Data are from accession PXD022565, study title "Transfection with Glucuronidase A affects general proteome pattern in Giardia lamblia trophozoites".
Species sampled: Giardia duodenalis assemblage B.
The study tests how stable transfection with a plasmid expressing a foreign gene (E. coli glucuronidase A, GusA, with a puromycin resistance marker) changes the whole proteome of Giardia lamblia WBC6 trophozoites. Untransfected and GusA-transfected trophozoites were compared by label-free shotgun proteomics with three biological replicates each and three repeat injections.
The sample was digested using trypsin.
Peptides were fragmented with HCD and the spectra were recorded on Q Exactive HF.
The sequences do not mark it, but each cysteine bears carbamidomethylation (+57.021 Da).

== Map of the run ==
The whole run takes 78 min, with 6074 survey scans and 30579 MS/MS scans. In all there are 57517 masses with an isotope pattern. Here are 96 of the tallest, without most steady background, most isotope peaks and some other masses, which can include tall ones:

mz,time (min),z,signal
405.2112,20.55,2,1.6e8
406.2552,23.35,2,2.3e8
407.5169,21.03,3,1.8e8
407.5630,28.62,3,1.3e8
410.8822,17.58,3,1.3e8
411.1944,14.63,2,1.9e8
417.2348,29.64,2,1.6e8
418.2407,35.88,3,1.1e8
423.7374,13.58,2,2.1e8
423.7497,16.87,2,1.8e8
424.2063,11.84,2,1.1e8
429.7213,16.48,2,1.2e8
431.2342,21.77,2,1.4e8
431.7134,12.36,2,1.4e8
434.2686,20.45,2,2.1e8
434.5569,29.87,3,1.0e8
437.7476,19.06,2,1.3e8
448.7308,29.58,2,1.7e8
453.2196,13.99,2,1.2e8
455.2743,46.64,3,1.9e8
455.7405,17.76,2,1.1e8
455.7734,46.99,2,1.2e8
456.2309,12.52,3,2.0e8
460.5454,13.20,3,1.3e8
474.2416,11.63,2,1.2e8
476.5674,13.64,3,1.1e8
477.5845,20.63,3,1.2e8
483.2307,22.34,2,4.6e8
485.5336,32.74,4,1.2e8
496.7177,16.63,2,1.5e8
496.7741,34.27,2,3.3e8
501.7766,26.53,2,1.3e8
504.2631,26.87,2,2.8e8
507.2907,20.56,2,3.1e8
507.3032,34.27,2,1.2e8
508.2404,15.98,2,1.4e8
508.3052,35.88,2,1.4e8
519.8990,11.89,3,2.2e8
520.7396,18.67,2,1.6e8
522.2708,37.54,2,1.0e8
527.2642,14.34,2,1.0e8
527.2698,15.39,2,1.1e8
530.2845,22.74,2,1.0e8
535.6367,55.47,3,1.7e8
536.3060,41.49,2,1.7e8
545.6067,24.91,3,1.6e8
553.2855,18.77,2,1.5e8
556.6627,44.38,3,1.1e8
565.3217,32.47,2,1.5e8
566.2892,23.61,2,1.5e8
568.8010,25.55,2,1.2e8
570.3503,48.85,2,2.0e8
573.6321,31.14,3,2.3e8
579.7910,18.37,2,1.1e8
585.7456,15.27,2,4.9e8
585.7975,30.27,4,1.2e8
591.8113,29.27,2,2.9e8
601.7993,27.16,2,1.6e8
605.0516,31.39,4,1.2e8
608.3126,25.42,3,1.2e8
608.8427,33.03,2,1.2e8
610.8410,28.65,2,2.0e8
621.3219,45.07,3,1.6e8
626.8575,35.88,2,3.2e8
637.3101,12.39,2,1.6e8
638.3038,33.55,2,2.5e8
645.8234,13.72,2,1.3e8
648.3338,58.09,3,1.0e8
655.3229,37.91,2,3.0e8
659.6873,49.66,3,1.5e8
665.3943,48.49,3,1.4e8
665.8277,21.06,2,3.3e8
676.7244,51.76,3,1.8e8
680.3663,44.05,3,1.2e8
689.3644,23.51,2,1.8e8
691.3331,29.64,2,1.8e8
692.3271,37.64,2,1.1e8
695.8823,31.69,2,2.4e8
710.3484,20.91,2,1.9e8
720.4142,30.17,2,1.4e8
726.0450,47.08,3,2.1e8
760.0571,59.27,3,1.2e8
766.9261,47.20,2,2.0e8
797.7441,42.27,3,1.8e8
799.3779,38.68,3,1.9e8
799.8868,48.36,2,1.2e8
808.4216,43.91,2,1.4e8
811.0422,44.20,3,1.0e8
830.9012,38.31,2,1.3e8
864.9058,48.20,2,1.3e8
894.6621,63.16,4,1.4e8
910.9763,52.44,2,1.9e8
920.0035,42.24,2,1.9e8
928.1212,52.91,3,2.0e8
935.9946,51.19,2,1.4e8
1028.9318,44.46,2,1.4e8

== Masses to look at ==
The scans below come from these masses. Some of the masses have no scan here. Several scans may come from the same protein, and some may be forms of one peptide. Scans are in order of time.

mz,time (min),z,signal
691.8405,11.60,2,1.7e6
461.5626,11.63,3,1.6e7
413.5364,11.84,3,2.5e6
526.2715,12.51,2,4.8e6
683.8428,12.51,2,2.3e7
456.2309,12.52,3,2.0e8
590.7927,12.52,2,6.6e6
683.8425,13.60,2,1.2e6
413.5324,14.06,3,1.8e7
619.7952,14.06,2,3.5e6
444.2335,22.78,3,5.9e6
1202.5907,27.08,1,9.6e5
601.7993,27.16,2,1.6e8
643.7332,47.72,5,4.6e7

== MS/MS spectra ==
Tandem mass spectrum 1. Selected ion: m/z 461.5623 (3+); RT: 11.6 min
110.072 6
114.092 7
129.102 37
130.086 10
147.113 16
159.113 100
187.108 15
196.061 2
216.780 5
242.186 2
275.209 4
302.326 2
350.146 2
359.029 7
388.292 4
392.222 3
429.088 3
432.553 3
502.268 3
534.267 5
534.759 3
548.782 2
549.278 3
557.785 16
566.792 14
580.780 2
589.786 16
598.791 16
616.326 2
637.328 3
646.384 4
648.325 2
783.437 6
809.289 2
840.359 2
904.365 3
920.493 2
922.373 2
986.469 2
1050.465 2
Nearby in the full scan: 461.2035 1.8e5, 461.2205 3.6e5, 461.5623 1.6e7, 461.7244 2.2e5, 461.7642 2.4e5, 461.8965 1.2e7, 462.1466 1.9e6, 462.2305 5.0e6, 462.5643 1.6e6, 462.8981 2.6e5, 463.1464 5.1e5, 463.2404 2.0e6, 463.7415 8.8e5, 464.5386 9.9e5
Peak labels: immonium H = 110.072, y1-H2O = 129.102, y1-NH3 = 130.086, y1 = 147.113, a2 = 159.113, b2 = 187.108, int. LK = 242.186, y2 = 275.209, y3 = 388.292, y6^2 = 392.222, y10^3 = 432.553, y8-CH4SO^2 = 502.268, y8^2 = 534.267, y9-CH4SO^2 = 566.792, y9-H2O^2 = 589.786, y9^2 = 598.791, y10-CH4SO^2 = 616.326, y5 = 646.384, y10^2 = 648.325, y6 = 783.437, y7 = 920.493
Candidate peptides:
#1 SVEM(ox)HHEELKK, 99%
Protein: Elongation factor 1-alpha (QR46_4633, A0A132NMZ1)

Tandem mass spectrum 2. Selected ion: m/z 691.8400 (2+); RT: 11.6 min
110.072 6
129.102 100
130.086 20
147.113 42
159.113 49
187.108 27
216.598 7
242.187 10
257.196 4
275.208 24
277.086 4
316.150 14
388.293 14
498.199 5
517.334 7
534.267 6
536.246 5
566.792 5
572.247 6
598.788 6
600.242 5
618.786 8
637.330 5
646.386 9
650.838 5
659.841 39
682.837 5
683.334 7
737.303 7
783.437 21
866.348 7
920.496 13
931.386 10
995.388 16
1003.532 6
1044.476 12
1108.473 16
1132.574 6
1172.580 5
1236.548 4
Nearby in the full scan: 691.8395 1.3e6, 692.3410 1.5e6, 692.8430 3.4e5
The same neutral mass as scan 1, in a different charge state and at about the same time. Shared peaks include scan 1's b2, y1, y2, y3, y6, y7, y8^2 and y9^2.
Peak labels: immonium H = 110.072, y1-H2O = 129.102, y1-NH3 = 130.086, y1 = 147.113, a2 = 159.113, b2 = 187.108, int. LK = 242.187, y2-H2O = 257.196, y2 = 275.208, int. EM(ox) = 277.086, b3 = 316.150, y3 = 388.293, b8^2 = 498.199, y4 = 517.334, y8^2 = 534.267, b5-CH4SO = 536.246, y9-CH4SO^2 = 566.792, a5 = 572.247, y9^2 = 598.788, b5 = 600.242, b10^2 = 618.786, precursor-CH4SO^2 = 659.841, precursor-H2O^2 = 682.837, precursor-NH3^2 = 683.334, b6 = 737.303, y6 = 783.437, b7 = 866.348, y7 = 920.496, b8-CH4SO = 931.386, b8 = 995.388, y8-CH4SO = 1003.532, b9-CH4SO = 1044.476, b9 = 1108.473, y9-CH4SO = 1132.574
Candidate peptides:
#1 SVEM(ox)HHEELKK, 99%
Protein: Elongation factor 1-alpha (QR46_4633, A0A132NMZ1)

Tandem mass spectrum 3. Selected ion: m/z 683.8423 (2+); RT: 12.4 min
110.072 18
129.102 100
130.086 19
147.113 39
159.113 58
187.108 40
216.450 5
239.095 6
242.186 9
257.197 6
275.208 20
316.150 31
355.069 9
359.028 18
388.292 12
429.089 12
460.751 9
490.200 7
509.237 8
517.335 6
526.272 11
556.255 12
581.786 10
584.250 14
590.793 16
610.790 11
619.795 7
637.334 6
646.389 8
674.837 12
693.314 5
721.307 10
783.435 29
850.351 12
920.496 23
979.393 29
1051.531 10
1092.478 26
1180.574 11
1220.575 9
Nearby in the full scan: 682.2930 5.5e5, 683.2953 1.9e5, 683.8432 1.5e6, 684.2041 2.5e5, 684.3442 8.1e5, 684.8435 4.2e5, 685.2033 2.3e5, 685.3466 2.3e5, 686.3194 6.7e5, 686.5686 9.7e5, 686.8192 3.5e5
Compared with scan 1, this peptide measures about 16.00 Da lighter. Shared peaks include scan 1's b2, y1, y2, y3, y6 and y7. Moved by the same mass, divided by the ion's charge: that scan's y8^2 to 526.272, y9^2 to 590.793.
Peak labels: immonium H = 110.072, y1-H2O = 129.102, y1-NH3 = 130.086, y1 = 147.113, a2 = 159.113, b2 = 187.108, int. LK = 242.186, y2-H2O = 257.197, y2 = 275.208, b3 = 316.150, y3 = 388.292, y7^2 = 460.751, b8^2 = 490.200, int. HEEL = 509.237, y4 = 517.335, y8^2 = 526.272, a5 = 556.255, y9-H2O^2 = 581.786, b5 = 584.250, y9^2 = 590.793, b10^2 = 610.790, precursor-H2O^2 = 674.837, a6 = 693.314, b6 = 721.307, y6 = 783.435, b7 = 850.351, y7 = 920.496, b8 = 979.393, y8 = 1051.531, b9 = 1092.478, y9 = 1180.574, b10 = 1220.575
Candidate peptides:
#1 SVEMHHEELKK, 99%
Protein: Elongation factor 1-alpha (QR46_4633, A0A132NMZ1)

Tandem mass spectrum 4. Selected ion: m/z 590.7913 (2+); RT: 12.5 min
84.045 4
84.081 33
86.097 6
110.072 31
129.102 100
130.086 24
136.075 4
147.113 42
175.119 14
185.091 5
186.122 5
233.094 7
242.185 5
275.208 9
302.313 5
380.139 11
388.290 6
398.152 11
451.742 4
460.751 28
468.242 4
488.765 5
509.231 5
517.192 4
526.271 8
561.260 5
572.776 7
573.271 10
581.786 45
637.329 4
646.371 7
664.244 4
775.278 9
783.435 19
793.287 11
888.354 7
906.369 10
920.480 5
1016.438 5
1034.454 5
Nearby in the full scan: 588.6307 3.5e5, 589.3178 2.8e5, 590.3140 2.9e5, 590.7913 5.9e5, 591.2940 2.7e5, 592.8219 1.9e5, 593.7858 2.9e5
Relative to scan 3, this peptide measures about 186.10 Da lighter. The two peak together, so the shorter may have broken off the longer in the ion source. Shared peaks include scan 3's y1, y2, y3, y6, y7, y7^2 and y8^2. Shifted by that mass: scan 3's b5 to 398.152 (b3 here), b7 to 664.244 (b5 here), b8 to 793.287 (b6 here), b9 to 906.369 (b7 here), b10 to 1034.454 (b8 here).
Peak labels: immonium E-H2O = 84.045, immonium K-NH3 = 84.081, immonium L/I = 86.097, immonium H = 110.072, y1-H2O = 129.102, y1-NH3 = 130.086, y1 = 147.113, a2 = 233.094, int. LK = 242.185, y2 = 275.208, b3-H2O = 380.139, y3 = 388.290, b3 = 398.152, y7-H2O^2 = 451.742, y7^2 = 460.751, b8-NH3^2 = 509.231, b4-H2O = 517.192, y8^2 = 526.271, precursor-H2O^2 = 581.786, y5 = 646.371, b5 = 664.244, b6-H2O = 775.278, y6 = 783.435, b6 = 793.287, b7-H2O = 888.354, b7 = 906.369, y7 = 920.480, b8 = 1034.454
Candidate peptides:
#1 EMHHEELKK, 99%
Protein: Elongation factor 1-alpha (QR46_4633, A0A132NMZ1)

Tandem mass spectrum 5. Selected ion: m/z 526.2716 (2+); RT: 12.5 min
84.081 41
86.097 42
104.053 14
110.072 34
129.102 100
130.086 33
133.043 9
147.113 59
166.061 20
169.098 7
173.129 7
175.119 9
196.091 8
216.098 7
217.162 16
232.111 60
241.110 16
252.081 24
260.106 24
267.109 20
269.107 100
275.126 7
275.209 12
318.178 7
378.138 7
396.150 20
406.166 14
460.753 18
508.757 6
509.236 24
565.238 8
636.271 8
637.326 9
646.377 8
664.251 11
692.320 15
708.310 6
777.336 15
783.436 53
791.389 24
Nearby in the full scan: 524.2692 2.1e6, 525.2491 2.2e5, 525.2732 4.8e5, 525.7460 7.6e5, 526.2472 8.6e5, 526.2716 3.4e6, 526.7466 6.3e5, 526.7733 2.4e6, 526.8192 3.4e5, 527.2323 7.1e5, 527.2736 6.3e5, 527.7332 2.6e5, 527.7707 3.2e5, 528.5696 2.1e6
Relative to scan 4, the neutral mass is about 129.04 Da lighter. The two peak together, so the shorter may have broken off the longer in the ion source. Recurring here: that scan's y1, y2, y5, y6 and y7^2. Moved by the same mass: scan 4's b3 to 269.107 (b2 here), b6 to 664.251 (b5 here), b7 to 777.336 (b6 here).
Peak labels: immonium K-NH3 = 84.081, immonium L/I = 86.097, immonium M = 104.053, immonium H = 110.072, y1-H2O = 129.102, y1-NH3 = 130.086, y1 = 147.113, a2 = 241.110, int. HE = 267.109, b2 = 269.107, int. HH = 275.126, y2 = 275.209, int. HEE-H2O = 378.138, int. HEE = 396.150, b3 = 406.166, y7^2 = 460.753, int. HEEL = 509.236, y5 = 646.377, b5 = 664.251, b6 = 777.336, y6 = 783.436
Candidate peptides:
#1 MHHEELKK, 99%
Protein: Elongation factor 1-alpha (QR46_4633, A0A132NMZ1)

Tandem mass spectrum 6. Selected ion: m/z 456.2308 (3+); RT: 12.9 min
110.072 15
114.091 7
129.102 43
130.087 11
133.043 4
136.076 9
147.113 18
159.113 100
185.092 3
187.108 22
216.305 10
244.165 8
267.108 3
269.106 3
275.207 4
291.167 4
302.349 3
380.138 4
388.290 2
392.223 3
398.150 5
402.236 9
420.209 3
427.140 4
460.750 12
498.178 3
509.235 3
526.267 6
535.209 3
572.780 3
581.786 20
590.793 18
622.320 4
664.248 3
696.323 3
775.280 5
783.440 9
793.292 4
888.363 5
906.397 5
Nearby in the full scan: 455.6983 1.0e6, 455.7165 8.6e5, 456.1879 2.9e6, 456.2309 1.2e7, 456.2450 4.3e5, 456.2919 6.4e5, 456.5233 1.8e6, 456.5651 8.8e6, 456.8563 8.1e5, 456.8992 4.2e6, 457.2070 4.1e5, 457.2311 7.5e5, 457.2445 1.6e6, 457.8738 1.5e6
The same neutral mass as scan 3, in a different charge state and at about the same time. Shared peaks include scan 3's b2, y1, y2, y3, y6, y7^2, y8^2 and y9^2.
Peak labels: immonium H = 110.072, y1-H2O = 129.102, y1-NH3 = 130.087, y1 = 147.113, a2 = 159.113, b2 = 187.108, int. MH = 269.106, y2 = 275.207, int. EMH-H2O = 380.138, y3 = 388.290, y6^2 = 392.223, int. EMH = 398.150, y7^2 = 460.750, int. HEEL = 509.235, y8^2 = 526.267, int. EMHH = 535.209, y9-H2O^2 = 581.786, y9^2 = 590.793, y6 = 783.440
Candidate peptides:
#1 SVEMHHEELKK, 99%
Protein: Elongation factor 1-alpha (QR46_4633, A0A132NMZ1)
Probably co-isolated: HECASCGYPSAK, 3+, precursor 456.19. Ions: b2 = 267.108, y4 = 402.236, b3 = 427.140, b4 = 498.178, y6 = 622.320

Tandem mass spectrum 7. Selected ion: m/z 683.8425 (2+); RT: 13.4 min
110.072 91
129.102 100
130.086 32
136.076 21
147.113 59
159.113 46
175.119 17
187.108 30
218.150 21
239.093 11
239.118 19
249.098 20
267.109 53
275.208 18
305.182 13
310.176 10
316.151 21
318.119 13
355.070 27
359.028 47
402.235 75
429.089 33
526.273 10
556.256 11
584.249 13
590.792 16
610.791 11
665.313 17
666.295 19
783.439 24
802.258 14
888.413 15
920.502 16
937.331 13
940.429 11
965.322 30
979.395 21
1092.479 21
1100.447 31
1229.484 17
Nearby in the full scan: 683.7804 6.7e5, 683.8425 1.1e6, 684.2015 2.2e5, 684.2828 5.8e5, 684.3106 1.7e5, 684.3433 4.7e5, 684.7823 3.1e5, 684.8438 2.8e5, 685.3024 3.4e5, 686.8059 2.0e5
Same neutral mass as scan 6, at another charge. Recurring here: scan 6's b2, y1, y2, y6, y8^2 and y9^2.
Peak labels: immonium H = 110.072, y1-H2O = 129.102, y1-NH3 = 130.086, y1 = 147.113, a2 = 159.113, b2 = 187.108, y2 = 275.208, b3 = 316.151, y8^2 = 526.273, a5 = 556.256, b5 = 584.249, y9^2 = 590.792, b10^2 = 610.791, y6 = 783.439, y7 = 920.502, b8 = 979.395, b9 = 1092.479
Candidate peptides:
#1 SVEMHHEELKK, 99%
Protein: Elongation factor 1-alpha (QR46_4633, A0A132NMZ1)
Probably co-isolated: HECASCGYPSAK, 2+, precursor 683.78. Ions: y2 = 218.150, b2 = 267.109, y3 = 305.182, y4 = 402.235, b7 = 802.258, b8 = 965.322, y10 = 1100.447

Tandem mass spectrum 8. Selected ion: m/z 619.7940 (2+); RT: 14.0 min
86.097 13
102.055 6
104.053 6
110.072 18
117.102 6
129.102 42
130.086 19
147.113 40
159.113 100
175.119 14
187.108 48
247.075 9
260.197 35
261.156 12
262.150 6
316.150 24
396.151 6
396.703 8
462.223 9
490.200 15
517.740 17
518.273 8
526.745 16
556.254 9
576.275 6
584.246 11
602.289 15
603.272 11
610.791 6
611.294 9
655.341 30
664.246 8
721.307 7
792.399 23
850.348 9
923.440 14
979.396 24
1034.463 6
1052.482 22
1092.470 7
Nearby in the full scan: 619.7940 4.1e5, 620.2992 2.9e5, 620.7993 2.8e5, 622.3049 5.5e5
Compared with scan 3, the neutral mass is about 128.10 Da lighter. Recurring here: that scan's b3, b5, b6, b7, b8, b8^2, b9 and y1. Moved by the same mass, divided by the ion's charge: that scan's y3 to 260.197 (y2 here), y6 to 655.341 (y5 here), y7 to 792.399 (y6 here), y7^2 to 396.703 (y6^2 here), y8 to 923.440 (y7 here).
Peak labels: immonium L/I = 86.097, immonium E = 102.055, immonium M = 104.053, immonium H = 110.072, y1-H2O = 129.102, y1-NH3 = 130.086, y1 = 147.113, a2 = 159.113, b2 = 187.108, y2 = 260.197, b3 = 316.150, int. HEE = 396.151, y6^2 = 396.703, y7^2 = 462.223, b8^2 = 490.200, y8-H2O^2 = 517.740, y8^2 = 526.745, a5 = 556.254, y9^2 = 576.275, b5 = 584.246, precursor-H2O^2 = 610.791, precursor-H2O^2 isotope = 611.294, y5 = 655.341, b6 = 721.307, y6 = 792.399, b7 = 850.348, y7 = 923.440, b8 = 979.396, y8-H2O = 1034.463, y8 = 1052.482, b9 = 1092.470
Candidate peptides:
#1 SVEMHHEELK, 99%
Protein: Elongation factor 1-alpha (QR46_4633, A0A132NMZ1)

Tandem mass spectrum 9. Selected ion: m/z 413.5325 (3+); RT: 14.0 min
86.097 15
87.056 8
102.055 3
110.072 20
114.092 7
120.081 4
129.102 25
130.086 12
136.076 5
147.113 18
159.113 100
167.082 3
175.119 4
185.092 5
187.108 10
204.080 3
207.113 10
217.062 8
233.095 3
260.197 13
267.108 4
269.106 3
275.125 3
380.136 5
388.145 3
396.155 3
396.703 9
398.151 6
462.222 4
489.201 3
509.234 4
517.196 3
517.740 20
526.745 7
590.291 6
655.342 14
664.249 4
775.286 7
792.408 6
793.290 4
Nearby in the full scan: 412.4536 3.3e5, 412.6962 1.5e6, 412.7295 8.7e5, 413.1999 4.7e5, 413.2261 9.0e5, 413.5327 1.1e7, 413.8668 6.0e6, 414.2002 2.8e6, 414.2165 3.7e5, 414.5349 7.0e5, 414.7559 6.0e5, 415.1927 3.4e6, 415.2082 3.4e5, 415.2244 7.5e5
The same neutral mass as scan 8, in a different charge state and at about the same time. Shared peaks include scan 8's b2, y1, y2, y5, y6, y6^2, y7^2 and y8^2.
Peak labels: immonium L/I = 86.097, immonium E = 102.055, immonium H = 110.072, y1-H2O = 129.102, y1-NH3 = 130.086, y1 = 147.113, a2 = 159.113, b2 = 187.108, y2 = 260.197, int. HE = 267.108, int. MH = 269.106, int. HH = 275.125, int. EMH-H2O = 380.136, y6^2 = 396.703, int. EMH = 398.151, y7^2 = 462.222, int. HEEL = 509.234, y8-H2O^2 = 517.740, y8^2 = 526.745, y5 = 655.342, y6 = 792.408
Candidate peptides:
#1 SVEMHHEELK, 99%
Protein: Elongation factor 1-alpha (QR46_4633, A0A132NMZ1)

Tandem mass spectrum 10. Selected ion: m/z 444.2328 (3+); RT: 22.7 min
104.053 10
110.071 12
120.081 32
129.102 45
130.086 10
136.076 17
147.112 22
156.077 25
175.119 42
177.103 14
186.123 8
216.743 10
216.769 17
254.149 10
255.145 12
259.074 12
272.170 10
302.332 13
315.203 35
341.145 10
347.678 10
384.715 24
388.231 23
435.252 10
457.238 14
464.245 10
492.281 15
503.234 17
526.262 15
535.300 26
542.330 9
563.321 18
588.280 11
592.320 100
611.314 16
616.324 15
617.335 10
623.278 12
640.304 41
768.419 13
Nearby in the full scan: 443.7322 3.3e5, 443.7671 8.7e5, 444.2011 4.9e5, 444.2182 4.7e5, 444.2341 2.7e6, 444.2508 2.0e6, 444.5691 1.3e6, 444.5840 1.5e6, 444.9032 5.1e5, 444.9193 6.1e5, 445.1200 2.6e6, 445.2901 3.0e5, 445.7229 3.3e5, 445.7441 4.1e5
Peak labels: b3-H2O^2 = 120.081, y1 = 175.119, y3 = 388.231, b6 = 526.262, y4 = 535.300, y5 = 592.320, b7-NH3 = 623.278, b7 = 640.304
Candidate peptides:
#1 KAGPGDNVGFNVR, 99%
Protein: Elongation factor 1-alpha (QR46_4633, A0A132NMZ1)
Probably co-isolated: KVTYAPENLPAK, 3+, precursor 444.25. Ions: y1 = 147.112, y3 = 315.203, b4 = 492.281, y5 = 542.330, b5 = 563.321

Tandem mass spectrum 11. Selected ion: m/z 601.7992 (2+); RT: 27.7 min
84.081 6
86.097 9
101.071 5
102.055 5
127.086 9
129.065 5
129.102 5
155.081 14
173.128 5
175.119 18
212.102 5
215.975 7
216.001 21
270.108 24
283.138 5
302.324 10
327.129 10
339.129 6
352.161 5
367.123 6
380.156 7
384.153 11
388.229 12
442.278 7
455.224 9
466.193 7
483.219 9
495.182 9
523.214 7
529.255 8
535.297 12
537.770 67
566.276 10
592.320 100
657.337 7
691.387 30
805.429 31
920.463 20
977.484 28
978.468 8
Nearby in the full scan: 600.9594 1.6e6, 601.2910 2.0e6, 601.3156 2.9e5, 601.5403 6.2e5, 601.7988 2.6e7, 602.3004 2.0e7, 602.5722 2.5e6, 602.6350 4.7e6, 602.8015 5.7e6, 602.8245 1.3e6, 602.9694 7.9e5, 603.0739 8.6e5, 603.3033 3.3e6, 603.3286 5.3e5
Compared with scan 10, this peptide measures about 128.09 Da lighter. Shared peaks include that scan's y1, y3, y4 and y5.
Peak labels: a2 = 101.071, int. GP-CO = 127.086, b2 = 129.065, int. GP = 155.081, y1 = 175.119, int. GPG = 212.102, int. PGD = 270.108, b4 = 283.138, int. GPGD = 327.129, b5-H2O = 380.156, int. PGDN = 384.153, y3 = 388.229, int. PGDNV = 483.219, b6-NH3 = 495.182, y10-NH3^2 = 529.255, y4 = 535.297, y10^2 = 537.770, y11^2 = 566.276, y5 = 592.320, y6 = 691.387, y7 = 805.429, y8 = 920.463, y9 = 977.484
Candidate peptides:
#1 AGPGDNVGFNVR, 99%
Protein: Elongation factor 1-alpha (QR46_4633, A0A132NMZ1)

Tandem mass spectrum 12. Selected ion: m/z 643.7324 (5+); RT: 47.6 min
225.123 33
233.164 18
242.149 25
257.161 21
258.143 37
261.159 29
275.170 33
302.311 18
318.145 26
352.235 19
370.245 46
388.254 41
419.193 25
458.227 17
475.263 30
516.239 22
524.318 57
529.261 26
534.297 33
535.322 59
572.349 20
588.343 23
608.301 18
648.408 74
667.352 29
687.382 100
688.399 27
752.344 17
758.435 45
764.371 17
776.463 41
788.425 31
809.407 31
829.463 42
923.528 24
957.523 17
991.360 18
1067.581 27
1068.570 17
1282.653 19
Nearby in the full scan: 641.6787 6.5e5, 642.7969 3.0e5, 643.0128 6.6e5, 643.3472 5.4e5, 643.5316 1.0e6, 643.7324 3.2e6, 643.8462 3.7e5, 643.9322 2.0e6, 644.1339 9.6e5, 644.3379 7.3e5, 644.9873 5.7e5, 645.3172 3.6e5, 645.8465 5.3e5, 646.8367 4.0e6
Peak labels: int. LF-CO = 233.164, int. IQ = 242.149, y2-H2O = 257.161, y2-NH3 = 258.143, int. LF = 261.159, y2 = 275.170, int. PGY = 318.145, b3-H2O = 352.235, b3 = 370.245, y3 = 388.254, int. PGYT = 419.193, b5 = 524.318, y4 = 535.322, y5 = 648.408, b6 = 687.382, b20^3 = 764.371, y6 = 776.463, b7 = 788.425, y20^3 = 809.407, y7 = 923.528, y10 = 1282.653
Candidate peptides:
#1 KIQPGYTPVIDCHTAHIACQFQLFLQK with an M+1 precursor, 90%
Protein: Elongation factor 1-alpha (QR46_4633, A0A132NMZ1)

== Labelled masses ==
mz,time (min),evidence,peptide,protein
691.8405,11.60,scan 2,SVEM(ox)HHEELKK,Elongation factor 1-alpha (A0A132NMZ1)
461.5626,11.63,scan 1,SVEM(ox)HHEELKK,Elongation factor 1-alpha (A0A132NMZ1)
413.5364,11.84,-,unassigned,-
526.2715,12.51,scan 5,MHHEELKK,Elongation factor 1-alpha (A0A132NMZ1)
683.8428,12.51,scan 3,SVEMHHEELKK,Elongation factor 1-alpha (A0A132NMZ1)
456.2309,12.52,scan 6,SVEMHHEELKK,Elongation factor 1-alpha (A0A132NMZ1)
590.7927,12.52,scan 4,EMHHEELKK,Elongation factor 1-alpha (A0A132NMZ1)
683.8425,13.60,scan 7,SVEMHHEELKK,Elongation factor 1-alpha (A0A132NMZ1)
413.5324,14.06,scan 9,SVEMHHEELK,Elongation factor 1-alpha (A0A132NMZ1)
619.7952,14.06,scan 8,SVEMHHEELK,Elongation factor 1-alpha (A0A132NMZ1)
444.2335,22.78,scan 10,KAGPGDNVGFNVR,Elongation factor 1-alpha (A0A132NMZ1)
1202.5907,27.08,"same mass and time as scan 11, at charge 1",AGPGDNVGFNVR,Elongation factor 1-alpha (A0A132NMZ1)
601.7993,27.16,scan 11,AGPGDNVGFNVR,Elongation factor 1-alpha (A0A132NMZ1)
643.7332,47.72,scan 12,KIQPGYTPVIDCHTAHIACQFQLFLQK with an M+1 precursor,Elongation factor 1-alpha (A0A132NMZ1)

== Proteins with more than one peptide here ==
- Scans 1, 2, 3, 4, 5, 6, 7, 8, 9, 10, 11 and 12: 7 peptides of Elongation factor 1-alpha (QR46_4633, A0A132NMZ1). These scans cover residues 280-302 and 341-367 of its 459 residues.